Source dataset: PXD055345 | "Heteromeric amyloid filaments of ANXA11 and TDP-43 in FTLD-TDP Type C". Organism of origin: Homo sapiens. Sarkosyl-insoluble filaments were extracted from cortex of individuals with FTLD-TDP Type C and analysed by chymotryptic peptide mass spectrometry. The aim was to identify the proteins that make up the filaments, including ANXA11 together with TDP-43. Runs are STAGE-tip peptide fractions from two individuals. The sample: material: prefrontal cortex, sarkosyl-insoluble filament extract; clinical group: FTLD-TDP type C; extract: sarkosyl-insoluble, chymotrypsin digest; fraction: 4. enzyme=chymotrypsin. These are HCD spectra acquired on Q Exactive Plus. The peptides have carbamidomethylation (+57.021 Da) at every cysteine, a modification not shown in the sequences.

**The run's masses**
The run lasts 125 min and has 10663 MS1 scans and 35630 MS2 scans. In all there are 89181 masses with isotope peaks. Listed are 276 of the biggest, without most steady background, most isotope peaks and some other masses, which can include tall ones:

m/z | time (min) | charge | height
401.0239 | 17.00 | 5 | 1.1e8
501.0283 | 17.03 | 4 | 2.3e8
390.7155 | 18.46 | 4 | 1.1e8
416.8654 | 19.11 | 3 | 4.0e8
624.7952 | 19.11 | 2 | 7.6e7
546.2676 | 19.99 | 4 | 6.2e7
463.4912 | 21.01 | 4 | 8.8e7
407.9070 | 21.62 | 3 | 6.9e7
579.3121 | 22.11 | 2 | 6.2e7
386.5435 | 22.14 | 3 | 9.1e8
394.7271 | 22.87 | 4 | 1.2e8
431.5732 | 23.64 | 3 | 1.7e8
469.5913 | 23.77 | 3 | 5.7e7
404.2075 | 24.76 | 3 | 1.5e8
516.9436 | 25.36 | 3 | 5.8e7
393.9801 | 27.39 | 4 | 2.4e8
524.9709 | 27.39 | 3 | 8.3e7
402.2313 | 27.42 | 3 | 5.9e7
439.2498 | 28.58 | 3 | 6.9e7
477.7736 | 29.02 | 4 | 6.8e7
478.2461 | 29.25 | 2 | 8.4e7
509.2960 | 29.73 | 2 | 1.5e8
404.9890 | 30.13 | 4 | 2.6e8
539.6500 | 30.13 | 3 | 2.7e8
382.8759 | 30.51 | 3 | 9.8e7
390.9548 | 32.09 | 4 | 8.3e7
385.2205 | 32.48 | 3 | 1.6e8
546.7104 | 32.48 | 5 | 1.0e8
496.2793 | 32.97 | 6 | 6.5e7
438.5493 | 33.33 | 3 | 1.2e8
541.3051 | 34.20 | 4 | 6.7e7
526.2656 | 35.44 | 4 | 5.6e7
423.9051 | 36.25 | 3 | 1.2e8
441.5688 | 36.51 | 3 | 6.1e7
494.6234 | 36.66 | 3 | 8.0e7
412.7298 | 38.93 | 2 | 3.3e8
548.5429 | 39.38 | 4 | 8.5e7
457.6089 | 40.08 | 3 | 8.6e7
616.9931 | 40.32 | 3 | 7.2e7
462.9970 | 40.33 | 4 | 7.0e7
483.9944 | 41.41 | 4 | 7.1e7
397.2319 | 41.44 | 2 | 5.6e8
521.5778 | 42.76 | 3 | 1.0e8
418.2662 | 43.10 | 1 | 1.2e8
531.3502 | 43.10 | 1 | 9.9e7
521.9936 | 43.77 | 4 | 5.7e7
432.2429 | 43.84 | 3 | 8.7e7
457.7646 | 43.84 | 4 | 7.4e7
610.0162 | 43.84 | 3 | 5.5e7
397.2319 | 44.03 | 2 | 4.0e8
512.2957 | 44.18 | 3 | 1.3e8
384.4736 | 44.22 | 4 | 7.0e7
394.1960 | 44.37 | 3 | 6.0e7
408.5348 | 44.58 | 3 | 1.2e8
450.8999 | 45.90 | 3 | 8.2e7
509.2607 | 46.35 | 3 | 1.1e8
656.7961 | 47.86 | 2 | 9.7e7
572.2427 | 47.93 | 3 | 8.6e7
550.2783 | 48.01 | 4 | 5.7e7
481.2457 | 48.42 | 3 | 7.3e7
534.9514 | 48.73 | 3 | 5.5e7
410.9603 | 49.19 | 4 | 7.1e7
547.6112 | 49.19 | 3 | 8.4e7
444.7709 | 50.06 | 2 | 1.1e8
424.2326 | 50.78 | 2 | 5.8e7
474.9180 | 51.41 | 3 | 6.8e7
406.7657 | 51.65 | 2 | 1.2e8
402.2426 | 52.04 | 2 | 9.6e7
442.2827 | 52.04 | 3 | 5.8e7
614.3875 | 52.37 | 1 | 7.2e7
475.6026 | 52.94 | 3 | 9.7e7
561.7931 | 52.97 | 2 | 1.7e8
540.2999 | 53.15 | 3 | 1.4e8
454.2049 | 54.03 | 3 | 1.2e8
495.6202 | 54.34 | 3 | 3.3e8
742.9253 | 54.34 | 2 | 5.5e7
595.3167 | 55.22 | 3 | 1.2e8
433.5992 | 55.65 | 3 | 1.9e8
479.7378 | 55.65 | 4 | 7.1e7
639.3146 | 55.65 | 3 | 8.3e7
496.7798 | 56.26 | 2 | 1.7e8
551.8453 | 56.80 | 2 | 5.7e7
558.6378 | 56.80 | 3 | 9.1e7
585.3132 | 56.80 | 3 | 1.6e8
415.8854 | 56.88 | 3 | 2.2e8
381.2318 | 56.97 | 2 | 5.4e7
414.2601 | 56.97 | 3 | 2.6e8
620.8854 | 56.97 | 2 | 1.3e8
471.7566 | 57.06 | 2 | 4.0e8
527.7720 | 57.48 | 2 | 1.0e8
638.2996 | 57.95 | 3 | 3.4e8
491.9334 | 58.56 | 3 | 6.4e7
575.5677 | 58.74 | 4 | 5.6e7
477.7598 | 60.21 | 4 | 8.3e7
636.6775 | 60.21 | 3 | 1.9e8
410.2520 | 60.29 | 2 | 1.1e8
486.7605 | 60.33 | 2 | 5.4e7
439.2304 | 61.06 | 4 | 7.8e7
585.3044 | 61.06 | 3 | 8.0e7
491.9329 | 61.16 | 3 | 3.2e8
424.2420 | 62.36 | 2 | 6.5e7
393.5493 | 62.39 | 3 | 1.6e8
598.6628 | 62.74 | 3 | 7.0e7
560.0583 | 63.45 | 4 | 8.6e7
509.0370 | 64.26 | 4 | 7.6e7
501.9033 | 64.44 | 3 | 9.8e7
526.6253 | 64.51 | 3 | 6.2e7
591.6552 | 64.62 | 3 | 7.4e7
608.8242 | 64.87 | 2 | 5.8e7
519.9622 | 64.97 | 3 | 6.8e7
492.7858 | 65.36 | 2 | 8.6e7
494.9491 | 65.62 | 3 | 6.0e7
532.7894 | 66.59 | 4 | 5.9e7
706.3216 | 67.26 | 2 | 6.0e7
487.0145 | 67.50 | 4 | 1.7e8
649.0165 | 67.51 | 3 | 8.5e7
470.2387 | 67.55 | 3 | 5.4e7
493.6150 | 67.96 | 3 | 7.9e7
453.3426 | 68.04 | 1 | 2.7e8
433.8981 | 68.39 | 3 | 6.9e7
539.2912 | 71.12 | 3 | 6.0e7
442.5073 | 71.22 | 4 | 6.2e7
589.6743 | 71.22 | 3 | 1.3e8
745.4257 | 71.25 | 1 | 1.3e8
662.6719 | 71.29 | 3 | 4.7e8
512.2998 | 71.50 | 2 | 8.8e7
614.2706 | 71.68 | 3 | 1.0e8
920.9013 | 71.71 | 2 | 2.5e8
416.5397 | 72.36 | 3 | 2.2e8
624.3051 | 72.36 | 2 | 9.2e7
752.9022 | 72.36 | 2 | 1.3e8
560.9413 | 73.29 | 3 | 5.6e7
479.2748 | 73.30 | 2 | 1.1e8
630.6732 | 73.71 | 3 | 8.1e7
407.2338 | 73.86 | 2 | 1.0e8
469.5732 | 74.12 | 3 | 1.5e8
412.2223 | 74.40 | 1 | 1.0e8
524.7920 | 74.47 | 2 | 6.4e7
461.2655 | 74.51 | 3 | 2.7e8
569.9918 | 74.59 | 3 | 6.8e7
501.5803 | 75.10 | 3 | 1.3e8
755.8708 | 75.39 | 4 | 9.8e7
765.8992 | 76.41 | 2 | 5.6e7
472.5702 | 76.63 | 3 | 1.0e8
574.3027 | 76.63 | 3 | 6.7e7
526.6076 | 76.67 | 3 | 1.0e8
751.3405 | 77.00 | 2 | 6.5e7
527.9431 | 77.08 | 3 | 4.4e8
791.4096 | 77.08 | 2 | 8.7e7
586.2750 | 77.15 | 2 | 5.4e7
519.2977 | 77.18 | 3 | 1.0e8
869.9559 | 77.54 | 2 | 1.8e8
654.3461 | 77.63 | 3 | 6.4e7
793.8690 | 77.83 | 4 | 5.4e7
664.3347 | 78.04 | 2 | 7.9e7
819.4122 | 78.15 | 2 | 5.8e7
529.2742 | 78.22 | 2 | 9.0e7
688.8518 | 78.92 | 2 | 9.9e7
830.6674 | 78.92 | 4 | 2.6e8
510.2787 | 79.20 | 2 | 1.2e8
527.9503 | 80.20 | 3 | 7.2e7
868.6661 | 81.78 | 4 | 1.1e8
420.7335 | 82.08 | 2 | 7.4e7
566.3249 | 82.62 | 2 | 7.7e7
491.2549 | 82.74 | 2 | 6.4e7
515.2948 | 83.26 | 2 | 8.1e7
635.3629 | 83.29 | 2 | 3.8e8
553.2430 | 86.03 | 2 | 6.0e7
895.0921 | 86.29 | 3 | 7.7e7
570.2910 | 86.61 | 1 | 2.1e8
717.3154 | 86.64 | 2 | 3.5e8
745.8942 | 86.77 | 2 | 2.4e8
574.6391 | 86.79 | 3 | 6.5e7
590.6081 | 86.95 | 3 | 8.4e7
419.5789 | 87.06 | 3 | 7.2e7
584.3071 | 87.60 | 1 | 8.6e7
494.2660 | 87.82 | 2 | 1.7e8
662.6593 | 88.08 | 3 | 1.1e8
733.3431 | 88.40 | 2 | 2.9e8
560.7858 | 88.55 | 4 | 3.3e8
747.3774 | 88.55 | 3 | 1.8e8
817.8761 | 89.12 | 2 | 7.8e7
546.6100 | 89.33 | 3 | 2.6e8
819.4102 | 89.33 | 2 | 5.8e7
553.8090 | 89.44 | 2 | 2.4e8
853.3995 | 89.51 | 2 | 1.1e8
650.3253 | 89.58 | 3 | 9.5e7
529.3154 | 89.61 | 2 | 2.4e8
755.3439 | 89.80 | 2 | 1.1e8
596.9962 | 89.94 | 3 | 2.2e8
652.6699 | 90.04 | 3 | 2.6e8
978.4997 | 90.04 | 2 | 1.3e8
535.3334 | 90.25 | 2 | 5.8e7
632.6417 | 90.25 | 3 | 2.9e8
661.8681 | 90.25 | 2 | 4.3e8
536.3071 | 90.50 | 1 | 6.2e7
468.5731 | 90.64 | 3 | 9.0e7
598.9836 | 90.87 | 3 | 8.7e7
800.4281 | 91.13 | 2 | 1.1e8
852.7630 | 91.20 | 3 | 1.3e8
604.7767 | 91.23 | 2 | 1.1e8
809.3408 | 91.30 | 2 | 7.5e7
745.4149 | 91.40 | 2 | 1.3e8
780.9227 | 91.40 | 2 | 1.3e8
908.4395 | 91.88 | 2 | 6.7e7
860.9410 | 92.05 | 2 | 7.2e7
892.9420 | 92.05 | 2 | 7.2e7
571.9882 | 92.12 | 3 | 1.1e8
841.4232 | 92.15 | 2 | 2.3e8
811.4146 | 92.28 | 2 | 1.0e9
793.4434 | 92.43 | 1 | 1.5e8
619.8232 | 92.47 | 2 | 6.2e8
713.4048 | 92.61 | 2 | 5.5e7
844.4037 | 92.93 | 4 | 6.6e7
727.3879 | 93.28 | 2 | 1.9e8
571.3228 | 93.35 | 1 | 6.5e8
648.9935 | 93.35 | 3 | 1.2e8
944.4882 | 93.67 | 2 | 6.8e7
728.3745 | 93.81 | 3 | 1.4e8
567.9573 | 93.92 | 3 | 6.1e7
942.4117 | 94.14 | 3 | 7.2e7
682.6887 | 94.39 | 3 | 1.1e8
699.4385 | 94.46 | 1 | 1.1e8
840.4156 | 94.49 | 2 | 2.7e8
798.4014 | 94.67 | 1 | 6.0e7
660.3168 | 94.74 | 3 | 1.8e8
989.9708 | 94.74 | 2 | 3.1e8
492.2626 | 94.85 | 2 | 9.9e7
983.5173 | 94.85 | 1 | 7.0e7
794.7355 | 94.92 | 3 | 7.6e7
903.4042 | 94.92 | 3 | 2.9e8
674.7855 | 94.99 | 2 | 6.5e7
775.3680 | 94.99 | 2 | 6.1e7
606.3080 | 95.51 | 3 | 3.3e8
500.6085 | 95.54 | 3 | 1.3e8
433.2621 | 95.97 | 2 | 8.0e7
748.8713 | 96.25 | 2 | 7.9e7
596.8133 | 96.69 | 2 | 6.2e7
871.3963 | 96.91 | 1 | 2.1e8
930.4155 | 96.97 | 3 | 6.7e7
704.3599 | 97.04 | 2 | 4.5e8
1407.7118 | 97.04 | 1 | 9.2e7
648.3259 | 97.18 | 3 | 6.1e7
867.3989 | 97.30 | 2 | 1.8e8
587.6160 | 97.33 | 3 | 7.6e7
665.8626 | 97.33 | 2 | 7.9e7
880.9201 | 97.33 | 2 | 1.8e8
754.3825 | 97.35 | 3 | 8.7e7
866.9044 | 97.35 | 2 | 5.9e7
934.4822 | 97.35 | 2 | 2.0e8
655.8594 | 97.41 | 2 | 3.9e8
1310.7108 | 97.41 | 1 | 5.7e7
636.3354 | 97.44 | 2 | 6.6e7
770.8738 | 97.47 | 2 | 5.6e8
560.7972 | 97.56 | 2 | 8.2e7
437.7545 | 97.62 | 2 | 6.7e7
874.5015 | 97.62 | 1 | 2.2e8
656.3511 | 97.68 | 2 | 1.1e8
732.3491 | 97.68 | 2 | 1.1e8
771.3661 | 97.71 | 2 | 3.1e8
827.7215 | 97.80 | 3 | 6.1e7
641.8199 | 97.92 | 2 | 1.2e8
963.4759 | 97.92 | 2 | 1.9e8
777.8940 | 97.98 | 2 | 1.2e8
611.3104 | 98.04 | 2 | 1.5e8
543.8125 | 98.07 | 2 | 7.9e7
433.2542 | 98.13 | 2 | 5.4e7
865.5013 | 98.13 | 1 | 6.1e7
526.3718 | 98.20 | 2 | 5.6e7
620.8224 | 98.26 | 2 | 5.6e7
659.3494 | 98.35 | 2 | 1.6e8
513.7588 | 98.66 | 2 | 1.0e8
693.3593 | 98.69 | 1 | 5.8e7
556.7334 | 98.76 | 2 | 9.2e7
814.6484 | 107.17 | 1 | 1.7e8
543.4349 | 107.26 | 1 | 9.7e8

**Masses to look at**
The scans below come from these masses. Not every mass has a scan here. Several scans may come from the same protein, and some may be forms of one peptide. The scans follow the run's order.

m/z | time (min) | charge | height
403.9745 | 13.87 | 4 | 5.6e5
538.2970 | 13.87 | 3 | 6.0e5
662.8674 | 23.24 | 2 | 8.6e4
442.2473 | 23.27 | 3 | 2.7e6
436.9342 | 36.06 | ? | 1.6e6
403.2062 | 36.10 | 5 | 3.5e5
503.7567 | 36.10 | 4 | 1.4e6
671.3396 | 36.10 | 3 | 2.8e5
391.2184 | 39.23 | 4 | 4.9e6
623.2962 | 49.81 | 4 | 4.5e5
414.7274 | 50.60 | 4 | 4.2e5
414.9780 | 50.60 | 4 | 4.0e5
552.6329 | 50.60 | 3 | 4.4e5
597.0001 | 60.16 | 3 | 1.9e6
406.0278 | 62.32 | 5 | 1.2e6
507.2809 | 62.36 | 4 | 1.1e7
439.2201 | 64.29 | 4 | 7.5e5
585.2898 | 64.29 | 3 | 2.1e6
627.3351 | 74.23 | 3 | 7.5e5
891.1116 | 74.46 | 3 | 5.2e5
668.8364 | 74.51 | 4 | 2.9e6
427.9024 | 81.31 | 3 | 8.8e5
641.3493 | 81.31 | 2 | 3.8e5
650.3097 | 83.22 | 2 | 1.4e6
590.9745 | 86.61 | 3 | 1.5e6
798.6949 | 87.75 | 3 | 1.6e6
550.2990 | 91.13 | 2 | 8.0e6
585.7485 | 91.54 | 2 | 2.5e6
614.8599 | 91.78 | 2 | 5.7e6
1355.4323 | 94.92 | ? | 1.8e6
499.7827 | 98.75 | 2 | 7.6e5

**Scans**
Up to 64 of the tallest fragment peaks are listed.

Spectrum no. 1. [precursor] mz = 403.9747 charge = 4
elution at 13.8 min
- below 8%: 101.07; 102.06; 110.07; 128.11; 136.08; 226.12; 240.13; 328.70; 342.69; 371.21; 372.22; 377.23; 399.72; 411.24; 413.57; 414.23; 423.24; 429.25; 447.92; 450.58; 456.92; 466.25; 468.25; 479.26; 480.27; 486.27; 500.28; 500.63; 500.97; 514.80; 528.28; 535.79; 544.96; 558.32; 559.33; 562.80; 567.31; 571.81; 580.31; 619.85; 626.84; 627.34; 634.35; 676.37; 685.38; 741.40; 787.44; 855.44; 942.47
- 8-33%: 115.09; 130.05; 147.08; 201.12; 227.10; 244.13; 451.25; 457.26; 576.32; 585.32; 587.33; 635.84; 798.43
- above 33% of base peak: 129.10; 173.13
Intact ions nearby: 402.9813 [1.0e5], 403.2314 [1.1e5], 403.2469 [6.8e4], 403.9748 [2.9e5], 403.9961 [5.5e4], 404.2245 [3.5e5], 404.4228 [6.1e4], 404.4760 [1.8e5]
Best match: SISGKRSAPGGGSKVPQ (90%)
Source protein: Nucleophosmin (NPM1, P06748)
Annotation: 147.08 is y1, 244.13 is y2, 558.32 is y5, 201.12 is b2, 787.44 is b8, 528.28 is b12^2, 635.84 is b14^2, 685.38 is b15^2, 457.26 is b15^3, 130.05 is y1-17, 226.12 is y2-18, 227.10 is y2-17, 562.80 is b13-18^2, 626.84 is b14-18^2, 676.37 is b15-18^2, 173.13 is a2, 399.72 is parent-17^4, 372.22 is GSKV internal, 101.07 is imm Q, 627.34 is b14-18^2 iso1

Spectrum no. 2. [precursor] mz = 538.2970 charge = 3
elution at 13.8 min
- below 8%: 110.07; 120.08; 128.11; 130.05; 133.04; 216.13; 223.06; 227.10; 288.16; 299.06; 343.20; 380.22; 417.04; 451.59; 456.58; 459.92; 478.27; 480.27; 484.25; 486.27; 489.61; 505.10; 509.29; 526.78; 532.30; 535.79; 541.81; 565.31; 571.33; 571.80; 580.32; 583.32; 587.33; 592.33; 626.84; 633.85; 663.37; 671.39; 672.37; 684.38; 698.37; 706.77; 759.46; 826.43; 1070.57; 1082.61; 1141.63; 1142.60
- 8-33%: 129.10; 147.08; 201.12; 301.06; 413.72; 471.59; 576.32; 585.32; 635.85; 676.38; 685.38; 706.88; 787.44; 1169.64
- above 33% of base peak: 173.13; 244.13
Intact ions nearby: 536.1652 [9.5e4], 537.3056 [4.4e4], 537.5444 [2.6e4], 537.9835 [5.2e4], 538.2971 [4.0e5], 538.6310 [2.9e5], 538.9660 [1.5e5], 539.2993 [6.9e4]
Same neutral mass as scan 1, in a different charge state and at about the same time. Shared peaks include that scan's b2, b8, b14^2, b15^2, y1 and y2.
Best match: SISGKRSAPGGGSKVPQ (99%)
Source protein: Nucleophosmin (NPM1, P06748)
Annotation: 147.08 is y1, 244.13 is y2, 343.20 is y3, 672.37 is y7, 413.72 is y9^2, 663.37 is y14^2, 706.88 is y15^2, 471.59 is y15^3, 509.29 is y16^3, 201.12 is b2, 288.16 is b3, 787.44 is b8, 1142.60 is b13, 571.80 is b13^2, 635.85 is b14^2, 685.38 is b15^2, 130.05 is y1-17, 227.10 is y2-17, 484.25 is y11-17^2, 698.37 is y15-17^2, 626.84 is b14-18^2, 676.38 is b15-18^2, 173.13 is a2, 532.30 is parent-18^3, 216.13 is SK internal

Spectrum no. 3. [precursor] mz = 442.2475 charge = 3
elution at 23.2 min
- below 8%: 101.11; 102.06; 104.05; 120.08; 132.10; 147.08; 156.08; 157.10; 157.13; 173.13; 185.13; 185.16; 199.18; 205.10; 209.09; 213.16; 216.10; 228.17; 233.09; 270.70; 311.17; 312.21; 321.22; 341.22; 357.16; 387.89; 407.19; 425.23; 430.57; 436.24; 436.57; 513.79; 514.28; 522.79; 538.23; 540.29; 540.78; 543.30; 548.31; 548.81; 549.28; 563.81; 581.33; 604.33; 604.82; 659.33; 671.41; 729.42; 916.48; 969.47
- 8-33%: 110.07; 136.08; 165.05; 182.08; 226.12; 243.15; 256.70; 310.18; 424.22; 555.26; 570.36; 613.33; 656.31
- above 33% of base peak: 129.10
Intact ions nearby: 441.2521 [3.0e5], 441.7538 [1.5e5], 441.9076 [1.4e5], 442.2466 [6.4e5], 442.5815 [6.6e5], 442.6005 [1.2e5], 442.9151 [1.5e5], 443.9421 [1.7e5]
Best match: VKKALETMNKY (99%)
Source protein: Myelin expression factor 2 (MYEF2, Q9P2K5)
Annotation: 182.08 is y1, 310.18 is y2, 424.22 is y3, 555.26 is y4, 656.31 is y5, 969.47 is y8, 549.28 is y9^2, 613.33 is y10^2, 228.17 is b2, 270.70 is b5^2, 147.08 is y2-17^2, 407.19 is y3-17, 538.23 is y4-17, 540.78 is y9-17^2, 604.33 is y10-18^2, 604.82 is y10-17^2, 563.81 is b10-17^2, 436.24 is parent-18^3, 436.57 is parent-17^3, 101.11 is imm K, 102.06 is imm E, 104.05 is imm M, 136.08 is imm Y

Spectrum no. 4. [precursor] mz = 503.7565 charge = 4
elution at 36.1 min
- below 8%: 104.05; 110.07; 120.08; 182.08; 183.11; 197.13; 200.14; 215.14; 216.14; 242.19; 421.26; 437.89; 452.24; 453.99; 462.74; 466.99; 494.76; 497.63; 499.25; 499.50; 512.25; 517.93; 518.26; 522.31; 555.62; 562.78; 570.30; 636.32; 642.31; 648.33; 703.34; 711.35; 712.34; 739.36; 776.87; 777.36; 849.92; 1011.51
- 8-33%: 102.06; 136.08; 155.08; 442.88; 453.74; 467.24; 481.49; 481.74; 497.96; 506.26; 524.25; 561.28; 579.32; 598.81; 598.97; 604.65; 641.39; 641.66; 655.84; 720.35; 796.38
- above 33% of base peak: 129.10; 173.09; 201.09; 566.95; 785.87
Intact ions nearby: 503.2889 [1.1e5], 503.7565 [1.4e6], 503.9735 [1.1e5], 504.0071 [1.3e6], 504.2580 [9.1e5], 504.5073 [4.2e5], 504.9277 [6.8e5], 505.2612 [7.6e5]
Best match: AEIKMENGKSKGCGTVRF (99%)
Source protein: Myelin expression factor 2 (MYEF2, Q9P2K5)
Annotation: 421.26 is y3, 522.31 is y4, 579.32 is y5, 739.36 is y6, 796.38 is y7, 462.74 is y8^2, 1011.51 is y9, 506.26 is y9^2, 570.30 is y10^2, 598.81 is y11^2, 655.84 is y12^2, 720.35 is y13^2, 785.87 is y14^2, 524.25 is y14^3, 849.92 is y15^2, 566.95 is y15^3, 604.65 is y16^3, 201.09 is b2, 453.74 is y8-18^2, 711.35 is y13-18^2, 776.87 is y14-18^2, 777.36 is y14-17^2, 173.09 is a2, 499.25 is parent-18^4, 499.50 is parent-17^4, 216.14 is KS internal, 242.19 is IK internal, 102.06 is imm E, 104.05 is imm M, 120.08 is imm F

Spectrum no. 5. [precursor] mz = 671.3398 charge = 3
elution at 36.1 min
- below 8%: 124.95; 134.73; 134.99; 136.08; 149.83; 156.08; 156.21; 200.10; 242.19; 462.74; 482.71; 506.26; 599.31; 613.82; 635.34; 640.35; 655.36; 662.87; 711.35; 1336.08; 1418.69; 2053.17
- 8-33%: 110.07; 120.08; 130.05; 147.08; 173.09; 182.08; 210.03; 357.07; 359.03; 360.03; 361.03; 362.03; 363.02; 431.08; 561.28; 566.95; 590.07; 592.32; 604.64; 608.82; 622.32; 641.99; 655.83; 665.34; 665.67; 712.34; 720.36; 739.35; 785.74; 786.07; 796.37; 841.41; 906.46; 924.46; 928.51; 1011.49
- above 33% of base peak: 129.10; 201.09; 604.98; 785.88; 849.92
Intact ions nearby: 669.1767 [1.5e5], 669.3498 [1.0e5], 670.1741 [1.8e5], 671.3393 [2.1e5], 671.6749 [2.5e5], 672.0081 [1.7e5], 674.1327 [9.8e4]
The same neutral mass as scan 4, at another charge and at about the same time. Shared peaks include scan 4's y9, y9^2, y12^2, y13^2, y14^2, y15^2, y15^3 and y16^3.
Best match: AEIKMENGKSKGCGTVRF (99%)
Source protein: Myelin expression factor 2 (MYEF2, Q9P2K5)
Annotation: 739.35 is y6, 796.37 is y7, 924.46 is y8, 462.74 is y8^2, 1011.49 is y9, 506.26 is y9^2, 655.83 is y12^2, 720.36 is y13^2, 785.88 is y14^2, 849.92 is y15^2, 566.95 is y15^3, 906.46 is y16^2, 604.64 is y16^3, 201.09 is b2, 608.82 is b11^2, 711.35 is y13-18^2, 841.41 is y15-17^2, 173.09 is a2, 665.67 is parent-17^3, 242.19 is IK internal, 120.08 is imm F, 604.98 is y16^3 iso1

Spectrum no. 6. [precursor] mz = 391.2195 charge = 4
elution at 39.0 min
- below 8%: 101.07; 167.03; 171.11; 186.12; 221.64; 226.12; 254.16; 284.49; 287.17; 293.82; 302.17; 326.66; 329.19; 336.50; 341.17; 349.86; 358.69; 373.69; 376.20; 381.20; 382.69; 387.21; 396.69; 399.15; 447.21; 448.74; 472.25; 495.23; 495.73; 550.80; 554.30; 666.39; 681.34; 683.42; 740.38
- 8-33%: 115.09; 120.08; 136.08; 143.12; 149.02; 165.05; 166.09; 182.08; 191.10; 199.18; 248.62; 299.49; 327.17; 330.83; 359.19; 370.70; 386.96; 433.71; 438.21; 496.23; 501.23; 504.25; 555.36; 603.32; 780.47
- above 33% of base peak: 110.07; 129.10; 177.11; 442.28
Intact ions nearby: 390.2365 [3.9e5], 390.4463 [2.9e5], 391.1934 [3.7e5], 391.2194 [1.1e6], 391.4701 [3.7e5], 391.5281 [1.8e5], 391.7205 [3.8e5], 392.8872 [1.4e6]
Best match: RSHDGKTPQLPRGL (99%)
Source protein: Myelin expression factor 2 (MYEF2, Q9P2K5)
Annotation: 442.28 is y4, 221.64 is y4^2, 555.36 is y5, 683.42 is y6, 780.47 is y7, 381.20 is b3, 191.10 is b3^2, 496.23 is b4, 248.62 is b4^2, 681.34 is b6, 341.17 is b6^2, 293.82 is b8^3, 504.25 is b9^2, 336.50 is b9^3, 171.11 is y2-18, 666.39 is y6-17, 382.69 is b7-18^2, 495.73 is b9-17^2, 386.96 is parent-17^4, 287.17 is GKT internal, 438.21 is HDGK internal, 101.07 is imm Q, 110.07 is imm H, 387.21 is parent-17^4 iso1

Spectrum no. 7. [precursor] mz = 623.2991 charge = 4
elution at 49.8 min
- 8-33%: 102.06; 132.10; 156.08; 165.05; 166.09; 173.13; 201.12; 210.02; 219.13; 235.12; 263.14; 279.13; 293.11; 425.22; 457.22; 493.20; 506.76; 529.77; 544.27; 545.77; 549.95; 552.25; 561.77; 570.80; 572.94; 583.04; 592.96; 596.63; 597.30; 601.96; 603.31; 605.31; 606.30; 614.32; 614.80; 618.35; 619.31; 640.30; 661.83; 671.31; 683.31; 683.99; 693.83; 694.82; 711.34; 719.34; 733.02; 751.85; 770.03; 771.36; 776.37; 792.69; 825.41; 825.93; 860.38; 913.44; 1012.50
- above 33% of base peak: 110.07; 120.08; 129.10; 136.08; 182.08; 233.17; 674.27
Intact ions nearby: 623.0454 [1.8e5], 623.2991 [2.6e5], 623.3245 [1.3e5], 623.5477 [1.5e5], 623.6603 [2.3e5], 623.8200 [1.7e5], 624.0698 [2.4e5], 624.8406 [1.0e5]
Best match: LFDRPM[Oxidation]HVKMDDKSVPHEEY as its M+1 isotope (90%)
Source protein: Myelin expression factor 2 (MYEF2, Q9P2K5)
Annotation: 182.08 is y1, 674.27 is y5, 860.38 is y7, 552.25 is y9^2, 792.69 is y19^3, 776.37 is b6, 913.44 is b7, 457.22 is b7^2, 1012.50 is b8, 506.76 is b8^2, 570.80 is b9^2, 693.83 is b11^2, 572.94 is b14^3, 683.99 is b17^3, 770.03 is b19^3, 293.11 is y2-18, 233.17 is a2, 235.12 is PH internal, 493.20 is PHEE internal, 102.06 is imm E, 110.07 is imm H, 120.08 is imm F, 136.08 is imm Y

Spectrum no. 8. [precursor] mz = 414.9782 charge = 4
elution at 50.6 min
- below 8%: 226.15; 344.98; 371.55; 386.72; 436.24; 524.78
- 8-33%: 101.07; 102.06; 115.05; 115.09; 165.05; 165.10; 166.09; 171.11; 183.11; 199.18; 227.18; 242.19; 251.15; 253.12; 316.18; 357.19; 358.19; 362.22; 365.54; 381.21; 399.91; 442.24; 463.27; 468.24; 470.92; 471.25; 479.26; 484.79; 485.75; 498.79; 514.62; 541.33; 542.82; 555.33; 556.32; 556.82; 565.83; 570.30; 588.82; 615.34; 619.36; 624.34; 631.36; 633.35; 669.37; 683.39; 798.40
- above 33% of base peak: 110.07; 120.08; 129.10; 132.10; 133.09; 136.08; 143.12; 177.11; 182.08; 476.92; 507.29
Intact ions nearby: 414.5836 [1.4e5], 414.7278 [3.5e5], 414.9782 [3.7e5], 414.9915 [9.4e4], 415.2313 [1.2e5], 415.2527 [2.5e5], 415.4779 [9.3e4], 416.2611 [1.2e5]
Best match: GGLGREVQVEHIKAY as its M+1 isotope (99%)
Source protein: Carboxymethylenebutenolidase homolog (CMBL, Q96DG6)
Annotation: 182.08 is y1, 253.12 is y2, 381.21 is y3, 631.36 is y5, 316.18 is y5^2, 476.92 is y12^3, 514.62 is y13^3, 115.05 is b2, 570.30 is b6, 669.37 is b7, 485.75 is y8-17^2, 442.24 is GREV internal, 479.26 is VEHI internal, 101.07 is imm Q, 102.06 is imm E, 110.07 is imm H, 136.08 is imm Y

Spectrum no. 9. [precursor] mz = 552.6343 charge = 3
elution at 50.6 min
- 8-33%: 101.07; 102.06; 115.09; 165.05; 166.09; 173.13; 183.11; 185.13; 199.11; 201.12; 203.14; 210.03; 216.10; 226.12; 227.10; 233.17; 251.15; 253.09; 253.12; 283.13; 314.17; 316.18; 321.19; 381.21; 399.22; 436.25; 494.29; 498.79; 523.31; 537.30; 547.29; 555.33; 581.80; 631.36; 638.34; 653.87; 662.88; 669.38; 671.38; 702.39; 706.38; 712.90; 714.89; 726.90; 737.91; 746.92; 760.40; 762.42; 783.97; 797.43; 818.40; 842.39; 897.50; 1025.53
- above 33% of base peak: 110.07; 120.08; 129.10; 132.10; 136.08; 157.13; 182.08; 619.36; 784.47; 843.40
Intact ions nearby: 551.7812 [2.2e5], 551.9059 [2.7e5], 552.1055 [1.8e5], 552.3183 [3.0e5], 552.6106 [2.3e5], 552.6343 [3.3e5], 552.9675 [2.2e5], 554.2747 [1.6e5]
Best match: GGLGREVQVEHIKAY (99%)
Source protein: Carboxymethylenebutenolidase homolog (CMBL, Q96DG6)
Annotation: 182.08 is y1, 253.12 is y2, 381.21 is y3, 494.29 is y4, 631.36 is y5, 316.18 is y5^2, 760.40 is y6, 714.89 is y12^2, 669.38 is b7, 797.43 is b8, 399.22 is b8^2, 1025.53 is b10, 581.80 is b11^2, 638.34 is b12^2, 702.39 is b13^2, 737.91 is b14^2, 706.38 is y12-17^2, 762.42 is y13-18^2, 101.07 is imm Q, 102.06 is imm E, 110.07 is imm H, 136.08 is imm Y

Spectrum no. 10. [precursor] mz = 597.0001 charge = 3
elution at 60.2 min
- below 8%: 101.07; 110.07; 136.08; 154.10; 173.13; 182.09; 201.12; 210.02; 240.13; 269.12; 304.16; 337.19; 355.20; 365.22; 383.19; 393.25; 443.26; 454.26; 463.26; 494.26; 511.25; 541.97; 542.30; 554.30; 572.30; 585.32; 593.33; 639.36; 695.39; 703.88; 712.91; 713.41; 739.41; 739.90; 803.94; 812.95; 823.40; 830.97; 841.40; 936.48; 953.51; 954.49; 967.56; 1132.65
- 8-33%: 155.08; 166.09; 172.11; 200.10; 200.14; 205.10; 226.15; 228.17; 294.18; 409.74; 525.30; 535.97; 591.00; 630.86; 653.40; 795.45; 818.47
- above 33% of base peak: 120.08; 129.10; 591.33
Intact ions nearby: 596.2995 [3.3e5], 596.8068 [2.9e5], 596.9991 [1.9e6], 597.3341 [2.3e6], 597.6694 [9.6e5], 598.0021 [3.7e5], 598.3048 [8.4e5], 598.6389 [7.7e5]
Best match: QASIEKGGSLPKVEAKF (99%)
Source protein: Nucleophosmin (NPM1, P06748)
Annotation: 166.09 is y1, 294.18 is y2, 365.22 is y3, 494.26 is y4, 593.33 is y5, 818.47 is y7, 409.74 is y7^2, 630.86 is y12^2, 695.39 is y13^2, 795.45 is y15^2, 830.97 is y16^2, 200.10 is b2, 182.09 is b2-18, 269.12 is b3-18, 383.19 is b4-17, 511.25 is b5-18, 841.40 is b9-17, 953.51 is b10-18, 954.49 is b10-17, 703.88 is b14-18^2, 739.41 is b15-18^2, 803.94 is b16-17^2, 101.07 is a1, 172.11 is a2, 591.00 is parent-18^3, 591.33 is parent-17^3, 173.13 is SI-28 internal, 200.14 is AK internal, 201.12 is SI internal, 226.15 is PK internal, 228.17 is KV internal, 355.20 is GSLP internal, 454.26 is PKVE internal, 525.30 is PKVEA internal, 653.40 is PKVEAK internal, 120.08 is imm F, 739.90 is b15-18^2 iso1

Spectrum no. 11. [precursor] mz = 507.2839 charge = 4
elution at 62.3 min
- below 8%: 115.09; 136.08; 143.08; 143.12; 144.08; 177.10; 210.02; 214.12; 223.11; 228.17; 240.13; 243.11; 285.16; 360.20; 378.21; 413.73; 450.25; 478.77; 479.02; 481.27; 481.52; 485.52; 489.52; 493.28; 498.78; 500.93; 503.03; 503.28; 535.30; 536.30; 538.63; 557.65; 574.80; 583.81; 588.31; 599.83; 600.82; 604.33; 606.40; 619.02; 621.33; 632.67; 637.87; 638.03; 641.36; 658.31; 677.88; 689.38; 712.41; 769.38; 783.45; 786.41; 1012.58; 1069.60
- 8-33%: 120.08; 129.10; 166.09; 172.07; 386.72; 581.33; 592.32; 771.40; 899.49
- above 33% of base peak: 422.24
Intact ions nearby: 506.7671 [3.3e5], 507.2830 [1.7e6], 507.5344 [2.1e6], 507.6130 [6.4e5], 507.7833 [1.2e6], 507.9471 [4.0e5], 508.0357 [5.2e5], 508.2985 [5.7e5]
Best match: NGIKISGREIDVRLDRNA (99%)
Source protein: Myelin expression factor 2 (MYEF2, Q9P2K5)
Annotation: 360.20 is y3, 588.31 is y5, 422.24 is y7^2, 536.30 is y9^2, 600.82 is y10^2, 500.93 is y13^3, 538.63 is y14^3, 581.33 is y15^3, 619.02 is y16^3, 638.03 is y17^3, 478.77 is y17^4, 172.07 is b2, 285.16 is b3, 592.32 is b11^2, 413.73 is y7-17^2, 583.81 is b11-17^2, 144.08 is a2, 503.03 is parent-17^4, 479.02 is y17^4 iso1, 503.28 is parent-17^4 iso1

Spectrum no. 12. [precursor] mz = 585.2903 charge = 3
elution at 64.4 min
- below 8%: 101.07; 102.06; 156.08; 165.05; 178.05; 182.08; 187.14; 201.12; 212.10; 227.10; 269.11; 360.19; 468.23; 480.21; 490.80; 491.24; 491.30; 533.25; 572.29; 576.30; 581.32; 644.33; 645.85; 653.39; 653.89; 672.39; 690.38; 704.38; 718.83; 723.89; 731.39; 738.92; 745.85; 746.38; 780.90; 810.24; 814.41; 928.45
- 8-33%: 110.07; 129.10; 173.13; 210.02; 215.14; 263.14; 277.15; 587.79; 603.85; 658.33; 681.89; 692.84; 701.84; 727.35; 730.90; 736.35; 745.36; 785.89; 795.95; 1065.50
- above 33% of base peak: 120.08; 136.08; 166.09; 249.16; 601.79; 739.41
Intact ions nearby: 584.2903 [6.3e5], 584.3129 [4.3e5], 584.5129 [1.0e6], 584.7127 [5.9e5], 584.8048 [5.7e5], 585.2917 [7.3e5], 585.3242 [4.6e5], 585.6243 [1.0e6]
Best match: NDRSVLENHHISSVF (99%)
Source protein: Dual specificity calcium/calmodulin-dependent 3',5'-cyclic nucleotide phosphodiesterase 1B (PDE1B, Q01064)
Annotation: 166.09 is y1, 814.41 is b7, 928.45 is b8, 1065.50 is b9, 533.25 is b9^2, 601.79 is b10^2, 658.33 is b11^2, 701.84 is b12^2, 745.36 is b13^2, 692.84 is b12-18^2, 736.35 is b13-18^2, 785.89 is b14-18^2, 102.06 is imm E, 110.07 is imm H, 120.08 is imm F

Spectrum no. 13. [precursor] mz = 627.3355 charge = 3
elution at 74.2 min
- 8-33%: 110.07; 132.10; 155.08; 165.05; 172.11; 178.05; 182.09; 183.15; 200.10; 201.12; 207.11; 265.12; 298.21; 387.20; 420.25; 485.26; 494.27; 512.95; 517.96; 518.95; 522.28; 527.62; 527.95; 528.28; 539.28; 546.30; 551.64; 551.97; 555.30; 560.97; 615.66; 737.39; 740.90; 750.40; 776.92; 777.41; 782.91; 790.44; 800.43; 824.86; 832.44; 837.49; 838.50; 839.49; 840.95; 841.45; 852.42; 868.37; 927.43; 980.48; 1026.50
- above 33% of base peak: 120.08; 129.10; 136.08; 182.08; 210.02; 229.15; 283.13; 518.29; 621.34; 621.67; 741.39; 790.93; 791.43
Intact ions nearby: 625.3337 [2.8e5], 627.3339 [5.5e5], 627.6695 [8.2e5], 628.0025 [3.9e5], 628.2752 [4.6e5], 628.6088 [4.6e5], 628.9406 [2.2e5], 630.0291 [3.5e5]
Best match: QAIKDLMREKVGEVTY (90%)
Source protein: Myelin expression factor 2 (MYEF2, Q9P2K5)
Annotation: 182.08 is y1, 283.13 is y2, 840.95 is y14^2, 560.97 is y14^3, 200.10 is b2, 800.43 is b7, 265.12 is y2-18, 777.41 is y7-18, 832.44 is y14-17^2, 182.09 is b2-18, 539.28 is b5-17, 740.90 is b13-18^2, 741.39 is b13-17^2, 790.44 is b14-18^2, 790.93 is b14-17^2, 841.45 is b15-17^2, 172.11 is a2, 621.34 is parent-18^3, 621.67 is parent-17^3, 136.08 is imm Y, 791.43 is b14-17^2 iso1

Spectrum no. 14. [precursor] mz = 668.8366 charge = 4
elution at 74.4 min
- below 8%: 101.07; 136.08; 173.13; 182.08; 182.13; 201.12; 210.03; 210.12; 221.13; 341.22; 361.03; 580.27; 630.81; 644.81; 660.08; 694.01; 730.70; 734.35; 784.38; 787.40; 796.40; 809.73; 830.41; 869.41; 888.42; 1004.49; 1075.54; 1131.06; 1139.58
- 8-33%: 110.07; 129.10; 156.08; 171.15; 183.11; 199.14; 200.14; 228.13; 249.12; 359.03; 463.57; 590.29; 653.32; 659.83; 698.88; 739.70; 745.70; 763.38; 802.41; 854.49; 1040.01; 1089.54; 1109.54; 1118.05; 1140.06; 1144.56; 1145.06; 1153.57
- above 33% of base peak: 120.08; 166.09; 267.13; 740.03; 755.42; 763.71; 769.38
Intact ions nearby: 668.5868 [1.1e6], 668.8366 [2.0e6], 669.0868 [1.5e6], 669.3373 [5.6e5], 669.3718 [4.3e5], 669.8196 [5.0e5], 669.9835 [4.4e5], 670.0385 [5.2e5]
Best match: QVLIDARDCPHISQRSQTEAVTF as its M+1 isotope (90%)
Source protein: Polymerase delta-interacting protein 2 (POLDIP2, Q9Y2S7)
Annotation: 166.09 is y1, 267.13 is y2, 228.13 is b2, 341.22 is b3, 653.32 is b11^2, 1118.05 is b19^2, 745.70 is b19^3, 1153.57 is b20^2, 769.38 is b20^3, 802.41 is b21^3, 249.12 is y2-18, 210.12 is b2-18, 644.81 is b11-17^2, 1144.56 is b20-18^2, 1145.06 is b20-17^2, 101.07 is a1, 200.14 is a2, 173.13 is IS-28 internal, 183.11 is IS-18 internal, 201.12 is IS internal, 110.07 is imm H, 120.08 is imm F

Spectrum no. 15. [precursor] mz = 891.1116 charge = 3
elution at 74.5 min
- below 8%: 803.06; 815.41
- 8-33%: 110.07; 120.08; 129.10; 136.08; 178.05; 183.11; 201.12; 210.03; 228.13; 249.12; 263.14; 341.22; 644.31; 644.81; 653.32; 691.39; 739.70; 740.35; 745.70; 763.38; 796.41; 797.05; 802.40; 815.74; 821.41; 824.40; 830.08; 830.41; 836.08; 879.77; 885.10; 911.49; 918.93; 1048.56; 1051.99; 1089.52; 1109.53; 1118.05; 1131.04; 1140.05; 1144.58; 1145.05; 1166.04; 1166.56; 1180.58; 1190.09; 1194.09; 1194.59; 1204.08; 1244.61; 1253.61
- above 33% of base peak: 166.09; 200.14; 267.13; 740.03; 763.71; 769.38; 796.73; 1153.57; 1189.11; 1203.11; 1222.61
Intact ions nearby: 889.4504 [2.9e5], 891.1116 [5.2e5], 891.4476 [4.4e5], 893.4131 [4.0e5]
Best match: QVLIDARDCPHISQRSQTEAVTF (99%)
Source protein: Polymerase delta-interacting protein 2 (POLDIP2, Q9Y2S7)
Annotation: 166.09 is y1, 267.13 is y2, 1166.56 is y10, 1253.61 is y11, 1051.99 is y18^2, 1109.53 is y19^2, 1166.04 is y20^2, 1222.61 is y21^2, 815.41 is y21^3, 228.13 is b2, 341.22 is b3, 911.49 is b8, 653.32 is b11^2, 1118.05 is b19^2, 1153.57 is b20^2, 1203.11 is b21^2, 249.12 is y2-18, 644.31 is b11-18^2, 644.81 is b11-17^2, 1144.58 is b20-18^2, 1145.05 is b20-17^2, 1194.09 is b21-18^2, 1194.59 is b21-17^2, 1244.61 is b22-18^2, 200.14 is a2, 885.10 is parent-18^3, 183.11 is IS-18 internal, 201.12 is IS internal, 110.07 is imm H, 120.08 is imm F, 815.74 is y21^3 iso1

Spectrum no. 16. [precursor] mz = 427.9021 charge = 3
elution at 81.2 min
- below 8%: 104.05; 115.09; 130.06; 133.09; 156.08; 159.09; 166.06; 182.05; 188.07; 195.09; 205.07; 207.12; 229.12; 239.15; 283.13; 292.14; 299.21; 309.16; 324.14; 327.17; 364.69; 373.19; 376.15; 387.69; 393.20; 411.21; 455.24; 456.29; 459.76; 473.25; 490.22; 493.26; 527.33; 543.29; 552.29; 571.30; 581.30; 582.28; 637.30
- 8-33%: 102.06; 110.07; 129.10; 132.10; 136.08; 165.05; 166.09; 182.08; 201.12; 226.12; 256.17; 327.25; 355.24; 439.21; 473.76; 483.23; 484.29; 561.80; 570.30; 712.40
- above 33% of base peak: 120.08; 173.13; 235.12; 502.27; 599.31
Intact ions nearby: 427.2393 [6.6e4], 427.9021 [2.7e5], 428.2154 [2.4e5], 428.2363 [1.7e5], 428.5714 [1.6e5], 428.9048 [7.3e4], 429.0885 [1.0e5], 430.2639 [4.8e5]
Best match: RVVEDLPHGFL (99%)
Source protein: Hormone-sensitive lipase (LIPE, Q05469)
Annotation: 132.10 is y1, 473.25 is y4, 570.30 is y5, 256.17 is b2, 355.24 is b3, 484.29 is b4, 599.31 is b5, 712.40 is b6, 473.76 is b8^2, 502.27 is b9^2, 455.24 is y4-18, 239.15 is b2-17, 120.08 is b2-17^2, 581.30 is b5-18, 582.28 is b5-17, 493.26 is b9-18^2, 327.25 is a3, 456.29 is a4, 195.09 is HG internal, 201.12 is VE-28 internal, 207.12 is PH-28 internal, 229.12 is VE internal, 235.12 is PH internal, 292.14 is PHG internal, 439.21 is PHGF internal, 102.06 is imm E, 110.07 is imm H

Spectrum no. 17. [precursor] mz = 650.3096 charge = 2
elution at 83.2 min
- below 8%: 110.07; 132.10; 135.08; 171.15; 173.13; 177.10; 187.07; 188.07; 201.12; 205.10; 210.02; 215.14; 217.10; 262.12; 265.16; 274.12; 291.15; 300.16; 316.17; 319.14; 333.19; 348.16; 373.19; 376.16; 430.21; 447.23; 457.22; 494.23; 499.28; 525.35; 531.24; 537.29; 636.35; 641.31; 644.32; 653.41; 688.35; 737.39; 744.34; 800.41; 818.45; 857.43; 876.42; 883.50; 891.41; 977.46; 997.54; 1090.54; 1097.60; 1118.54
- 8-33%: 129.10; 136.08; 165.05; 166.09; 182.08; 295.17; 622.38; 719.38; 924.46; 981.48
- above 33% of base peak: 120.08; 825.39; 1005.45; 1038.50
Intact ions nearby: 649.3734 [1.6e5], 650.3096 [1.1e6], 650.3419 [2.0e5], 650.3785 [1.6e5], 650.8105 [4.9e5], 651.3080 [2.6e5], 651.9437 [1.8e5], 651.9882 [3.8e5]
Best match: GGFGGVGRMGELY (99%)
Source protein: Myelin expression factor 2 (MYEF2, Q9P2K5)
Annotation: 182.08 is y1, 295.17 is y2, 825.39 is y7, 924.46 is y8, 981.48 is y9, 1038.50 is y10, 262.12 is b3, 319.14 is b4, 376.16 is b5, 688.35 is b8, 876.42 is b10, 1005.45 is b11, 1118.54 is b12, 457.22 is b6-18, 494.23 is b11-18^2, 291.15 is a4, 348.16 is a5, 977.46 is a11, 1090.54 is a12, 177.10 is GF-28 internal, 187.07 is GE internal, 205.10 is GF internal, 120.08 is imm F, 136.08 is imm Y

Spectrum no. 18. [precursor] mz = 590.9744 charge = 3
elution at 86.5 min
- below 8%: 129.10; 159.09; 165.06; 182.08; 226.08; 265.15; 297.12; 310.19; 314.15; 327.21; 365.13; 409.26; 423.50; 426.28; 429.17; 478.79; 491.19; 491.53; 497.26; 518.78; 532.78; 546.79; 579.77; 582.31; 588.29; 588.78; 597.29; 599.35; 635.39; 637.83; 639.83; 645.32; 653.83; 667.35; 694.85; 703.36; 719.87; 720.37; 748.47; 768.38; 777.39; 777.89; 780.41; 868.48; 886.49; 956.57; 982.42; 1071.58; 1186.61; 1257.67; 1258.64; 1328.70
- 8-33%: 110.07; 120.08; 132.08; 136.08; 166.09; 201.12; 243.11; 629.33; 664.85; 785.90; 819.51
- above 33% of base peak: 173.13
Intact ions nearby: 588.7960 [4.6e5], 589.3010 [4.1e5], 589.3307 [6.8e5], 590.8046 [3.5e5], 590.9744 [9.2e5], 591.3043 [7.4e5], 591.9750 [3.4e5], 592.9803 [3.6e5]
Best match: SLNQAADDHALRTIVF (99%)
Source protein: Dual specificity calcium/calmodulin-dependent 3',5'-cyclic nucleotide phosphodiesterase 1B (PDE1B, Q01064)
Annotation: 166.09 is y1, 265.15 is y2, 635.39 is y5, 748.47 is y6, 819.51 is y7, 956.57 is y8, 478.79 is y8^2, 1071.58 is y9, 1186.61 is y10, 1257.67 is y11, 629.33 is y11^2, 1328.70 is y12, 664.85 is y12^2, 785.90 is y14^2, 201.12 is b2, 719.87 is y13-18^2, 720.37 is y13-17^2, 777.39 is y14-17^2, 173.13 is a2, 243.11 is NQ internal, 314.15 is NQA internal, 110.07 is imm H, 120.08 is imm F, 777.89 is y14-17^2 iso1

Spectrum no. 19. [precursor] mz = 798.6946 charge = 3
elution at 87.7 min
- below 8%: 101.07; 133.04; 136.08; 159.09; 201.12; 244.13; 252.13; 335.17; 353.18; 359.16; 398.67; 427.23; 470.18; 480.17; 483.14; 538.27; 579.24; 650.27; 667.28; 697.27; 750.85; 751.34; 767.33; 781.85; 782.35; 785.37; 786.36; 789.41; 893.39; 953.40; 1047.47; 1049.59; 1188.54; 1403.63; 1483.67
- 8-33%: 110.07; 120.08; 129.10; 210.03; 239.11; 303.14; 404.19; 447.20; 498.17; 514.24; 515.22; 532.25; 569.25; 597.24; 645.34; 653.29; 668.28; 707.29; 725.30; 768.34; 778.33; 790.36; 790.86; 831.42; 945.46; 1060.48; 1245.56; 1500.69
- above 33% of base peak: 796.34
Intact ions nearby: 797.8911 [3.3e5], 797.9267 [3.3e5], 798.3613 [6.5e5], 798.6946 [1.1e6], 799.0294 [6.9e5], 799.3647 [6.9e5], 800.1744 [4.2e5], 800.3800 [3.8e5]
Best match: EACHVAGAPPGTGQDNWLQTHF as its M+1 isotope (99%)
Source protein: Ephrin type-B receptor 6 (EPHB6, O15197)
Annotation: 303.14 is y2, 404.19 is y3, 532.25 is y4, 645.34 is y5, 831.42 is y6, 945.46 is y7, 1060.48 is y8, 1188.54 is y9, 1245.56 is y10, 1403.63 is y12, 1500.69 is y13, 750.85 is y13^2, 498.17 is b4, 597.24 is b5, 668.28 is b6, 725.30 is b7, 796.34 is b8, 398.67 is b8^2, 893.39 is b9, 447.20 is b9^2, 1047.47 is b11, 514.24 is y4-18, 515.22 is y4-17, 1483.67 is y13-17, 790.36 is y14-18^2, 790.86 is y14-17^2, 480.17 is b4-18, 579.24 is b5-18, 650.27 is b6-18, 707.29 is b7-18, 778.33 is b8-18, 470.18 is a4, 569.25 is a5, 768.34 is a8, 239.11 is TH internal, 252.13 is PPG internal, 353.18 is PPGT internal, 538.27 is PPGTGQ internal, 101.07 is imm Q, 110.07 is imm H, 120.08 is imm F, 133.04 is imm C(cam), 159.09 is imm W

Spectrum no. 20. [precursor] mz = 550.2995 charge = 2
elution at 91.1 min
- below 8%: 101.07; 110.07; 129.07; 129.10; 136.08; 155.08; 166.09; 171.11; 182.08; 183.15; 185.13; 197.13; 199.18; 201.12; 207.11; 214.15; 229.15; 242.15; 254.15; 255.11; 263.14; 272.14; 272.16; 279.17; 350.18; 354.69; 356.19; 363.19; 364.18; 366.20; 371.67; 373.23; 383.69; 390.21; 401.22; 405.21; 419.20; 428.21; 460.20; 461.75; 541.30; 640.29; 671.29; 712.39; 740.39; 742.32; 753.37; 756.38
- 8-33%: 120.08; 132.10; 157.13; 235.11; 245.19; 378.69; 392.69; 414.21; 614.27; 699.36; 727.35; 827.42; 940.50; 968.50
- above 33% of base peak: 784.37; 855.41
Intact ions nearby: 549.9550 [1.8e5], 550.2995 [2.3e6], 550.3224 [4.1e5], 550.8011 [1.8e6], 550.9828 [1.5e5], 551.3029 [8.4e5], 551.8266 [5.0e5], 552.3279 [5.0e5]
Best match: DRMGPGIGAIL (99%)
Source protein: Myelin expression factor 2 (MYEF2, Q9P2K5)
Annotation: 132.10 is y1, 245.19 is y2, 272.14 is b2, 460.20 is b4, 614.27 is b6, 727.35 is b7, 364.18 is b7^2, 784.37 is b8, 392.69 is b8^2, 855.41 is b9, 428.21 is b9^2, 968.50 is b10, 255.11 is b2-17, 383.69 is b8-18^2, 419.20 is b9-18^2, 699.36 is a7, 756.38 is a8, 827.42 is a9, 940.50 is a10, 101.07 is GA-28 internal, 129.07 is GA internal, 155.08 is GP internal, 157.13 is AI-28 internal, 171.11 is GI internal, 185.13 is AI internal, 242.15 is IGA internal

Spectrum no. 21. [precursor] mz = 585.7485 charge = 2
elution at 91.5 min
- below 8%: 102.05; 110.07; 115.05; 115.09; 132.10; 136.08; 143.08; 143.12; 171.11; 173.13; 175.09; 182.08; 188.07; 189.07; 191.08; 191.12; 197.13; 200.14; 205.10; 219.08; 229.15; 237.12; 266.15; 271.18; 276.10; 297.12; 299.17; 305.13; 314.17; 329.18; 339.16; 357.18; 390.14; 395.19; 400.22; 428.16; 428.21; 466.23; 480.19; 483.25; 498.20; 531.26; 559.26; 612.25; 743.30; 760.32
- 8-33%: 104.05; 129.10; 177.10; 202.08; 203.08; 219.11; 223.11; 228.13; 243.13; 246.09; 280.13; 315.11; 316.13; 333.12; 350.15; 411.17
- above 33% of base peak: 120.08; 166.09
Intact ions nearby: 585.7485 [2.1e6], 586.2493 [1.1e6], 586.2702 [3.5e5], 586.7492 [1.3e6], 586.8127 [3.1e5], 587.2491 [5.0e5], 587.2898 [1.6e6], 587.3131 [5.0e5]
Best match: GGLEAMNSMGGF (99%)
Source protein: Myelin expression factor 2 (MYEF2, Q9P2K5)
Annotation: 166.09 is y1, 223.11 is y2, 280.13 is y3, 411.17 is y4, 498.20 is y5, 612.25 is y6, 743.30 is y7, 115.05 is b2, 228.13 is b3, 357.18 is b4, 428.21 is b5, 559.26 is b6, 760.32 is b8, 205.10 is y2-18, 480.19 is y5-18, 339.16 is b4-18, 200.14 is a3, 329.18 is a4, 400.22 is a5, 531.26 is a6, 143.12 is GL-28 internal, 171.11 is GL internal, 175.09 is AM-28 internal, 189.07 is MG internal, 191.08 is SM-28 internal, 202.08 is NS internal, 203.08 is AM internal, 219.08 is SM internal, 243.13 is LE internal, 246.09 is MN internal, 276.10 is SMG internal, 314.17 is LEA internal, 333.12 is MNS internal, 390.14 is NSMG internal, 102.05 is imm E, 104.05 is imm M, 120.08 is imm F

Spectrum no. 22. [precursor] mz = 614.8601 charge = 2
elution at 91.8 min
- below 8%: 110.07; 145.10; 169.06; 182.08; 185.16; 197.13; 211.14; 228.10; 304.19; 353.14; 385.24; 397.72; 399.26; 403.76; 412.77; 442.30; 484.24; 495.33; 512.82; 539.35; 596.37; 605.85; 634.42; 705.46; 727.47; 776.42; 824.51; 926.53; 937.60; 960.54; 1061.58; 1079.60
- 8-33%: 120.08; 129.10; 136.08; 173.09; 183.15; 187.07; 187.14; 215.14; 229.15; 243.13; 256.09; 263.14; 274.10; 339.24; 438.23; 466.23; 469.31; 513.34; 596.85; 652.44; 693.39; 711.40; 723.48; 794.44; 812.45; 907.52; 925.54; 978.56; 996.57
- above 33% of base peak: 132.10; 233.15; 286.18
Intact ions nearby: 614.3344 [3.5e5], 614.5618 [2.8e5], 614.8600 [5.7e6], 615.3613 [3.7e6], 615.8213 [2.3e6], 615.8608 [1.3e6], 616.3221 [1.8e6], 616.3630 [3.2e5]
Best match: EGSPIKVTLATL (99%)
Source protein: Nucleophosmin (NPM1, P06748)
Annotation: 132.10 is y1, 233.15 is y2, 304.19 is y3, 187.07 is b2, 274.10 is b3, 484.24 is b5, 711.40 is b7, 812.45 is b8, 925.54 is b9, 996.57 is b10, 215.14 is y2-18, 286.18 is y3-18, 399.26 is y4-18, 727.47 is y7-18, 937.60 is y9-18, 469.31 is y9-18^2, 512.82 is y10-18^2, 169.06 is b2-18, 256.09 is b3-18, 353.14 is b4-18, 466.23 is b5-18, 693.39 is b7-18, 794.44 is b8-18, 397.72 is b8-18^2, 907.52 is b9-18, 978.56 is b10-18, 1079.60 is b11-18, 605.85 is parent-18^2, 145.10 is AT-28 internal, 173.09 is AT internal, 183.15 is PI-28 internal, 211.14 is PI internal, 339.24 is PIK internal, 385.24 is VTLA internal, 442.30 is IKVT internal, 539.35 is PIKVT internal, 652.44 is PIKVTL internal

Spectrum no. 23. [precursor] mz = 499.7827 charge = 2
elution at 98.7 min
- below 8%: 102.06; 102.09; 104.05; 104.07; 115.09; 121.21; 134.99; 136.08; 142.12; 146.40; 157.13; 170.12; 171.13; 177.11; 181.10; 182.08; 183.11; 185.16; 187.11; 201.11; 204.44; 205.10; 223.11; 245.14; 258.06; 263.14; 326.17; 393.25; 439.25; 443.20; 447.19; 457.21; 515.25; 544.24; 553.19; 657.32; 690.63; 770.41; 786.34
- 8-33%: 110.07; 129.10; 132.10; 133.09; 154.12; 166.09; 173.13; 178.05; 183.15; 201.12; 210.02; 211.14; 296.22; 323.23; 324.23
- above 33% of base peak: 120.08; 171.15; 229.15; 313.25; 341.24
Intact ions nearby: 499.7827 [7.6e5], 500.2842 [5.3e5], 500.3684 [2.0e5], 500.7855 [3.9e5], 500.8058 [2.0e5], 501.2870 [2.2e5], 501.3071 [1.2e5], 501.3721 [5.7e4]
Best match: SLMDPLLPL (90%)
Source protein: Hormone-sensitive lipase (LIPE, Q05469)
Annotation: 132.10 is y1, 229.15 is y2, 201.12 is b2, 447.19 is b4, 544.24 is b5, 657.32 is b6, 770.41 is b7, 211.14 is y2-18, 324.23 is y3-18, 183.11 is b2-18, 173.13 is a2, 326.17 is DPL internal, 439.25 is DPLL internal, 457.21 is LMDP internal, 104.05 is imm M

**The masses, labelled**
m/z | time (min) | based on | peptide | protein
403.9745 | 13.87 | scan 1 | SISGKRSAPGGGSKVPQ | NPM1
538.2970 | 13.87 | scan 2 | SISGKRSAPGGGSKVPQ | NPM1
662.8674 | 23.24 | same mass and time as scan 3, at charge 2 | VKKALETMNKY | MYEF2
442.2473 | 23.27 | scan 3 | VKKALETMNKY | MYEF2
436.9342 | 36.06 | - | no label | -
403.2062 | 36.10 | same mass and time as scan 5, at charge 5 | AEIKMENGKSKGCGTVRF | MYEF2
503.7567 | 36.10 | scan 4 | AEIKMENGKSKGCGTVRF | MYEF2
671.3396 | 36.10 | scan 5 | AEIKMENGKSKGCGTVRF | MYEF2
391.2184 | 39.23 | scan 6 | RSHDGKTPQLPRGL | MYEF2
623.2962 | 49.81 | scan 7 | LFDRPM[Oxidation]HVKMDDKSVPHEEY as its M+1 isotope | MYEF2
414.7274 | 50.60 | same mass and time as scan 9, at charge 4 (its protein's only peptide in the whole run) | GGLGREVQVEHIKAY | CMBL (rests on one peptide)
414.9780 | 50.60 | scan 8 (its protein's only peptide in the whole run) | GGLGREVQVEHIKAY as its M+1 isotope | CMBL (rests on one peptide)
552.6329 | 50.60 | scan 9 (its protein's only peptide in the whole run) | GGLGREVQVEHIKAY | CMBL (rests on one peptide)
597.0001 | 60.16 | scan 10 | QASIEKGGSLPKVEAKF | NPM1
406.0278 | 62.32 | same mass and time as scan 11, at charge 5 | NGIKISGREIDVRLDRNA | MYEF2
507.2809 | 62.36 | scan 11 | NGIKISGREIDVRLDRNA | MYEF2
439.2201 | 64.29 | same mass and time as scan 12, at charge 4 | NDRSVLENHHISSVF | PDE1B
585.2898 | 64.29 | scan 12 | NDRSVLENHHISSVF | PDE1B
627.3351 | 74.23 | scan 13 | QAIKDLMREKVGEVTY | MYEF2
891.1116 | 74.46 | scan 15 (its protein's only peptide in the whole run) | QVLIDARDCPHISQRSQTEAVTF | POLDIP2 (rests on one peptide)
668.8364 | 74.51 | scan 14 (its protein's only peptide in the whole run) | QVLIDARDCPHISQRSQTEAVTF as its M+1 isotope | POLDIP2 (rests on one peptide)
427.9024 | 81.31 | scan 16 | RVVEDLPHGFL | LIPE
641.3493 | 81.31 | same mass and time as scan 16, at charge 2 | RVVEDLPHGFL | LIPE
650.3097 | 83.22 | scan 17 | GGFGGVGRMGELY | MYEF2
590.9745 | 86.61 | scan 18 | SLNQAADDHALRTIVF | PDE1B
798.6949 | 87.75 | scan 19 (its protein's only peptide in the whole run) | EACHVAGAPPGTGQDNWLQTHF as its M+1 isotope | EPHB6 (rests on one peptide)
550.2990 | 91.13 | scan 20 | DRMGPGIGAIL | MYEF2
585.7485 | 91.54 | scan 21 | GGLEAMNSMGGF | MYEF2
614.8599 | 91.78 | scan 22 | EGSPIKVTLATL | NPM1
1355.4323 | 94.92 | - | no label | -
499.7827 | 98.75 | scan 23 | SLMDPLLPL | LIPE

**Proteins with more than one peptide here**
- Scans 1, 2, 10 and 22: 3 peptides of Nucleophosmin (NPM1, P06748). These scans cover residues 68-79, 137-153 and 252-268 of its 294 residues.
- Scans 3, 4, 5, 6, 7, 11, 13, 17, 20 and 21: 9 peptides of Myelin expression factor 2 (MYEF2, Q9P2K5). These scans cover residues 114-129, 154-164, 298-331, 384-405, 485-495, 552-569 and 583-600 of its 600 residues.
- Scans 12 and 18: 2 peptides of Dual specificity calcium/calmodulin-dependent 3',5'-cyclic nucleotide phosphodiesterase 1B (PDE1B, Q01064). These scans cover residues 170-185 and 287-301 of its 536 residues.
- Scans 16 and 23: 2 peptides of Hormone-sensitive lipase (LIPE, Q05469). These scans cover residues 769-777 and 1017-1027 of its 1076 residues.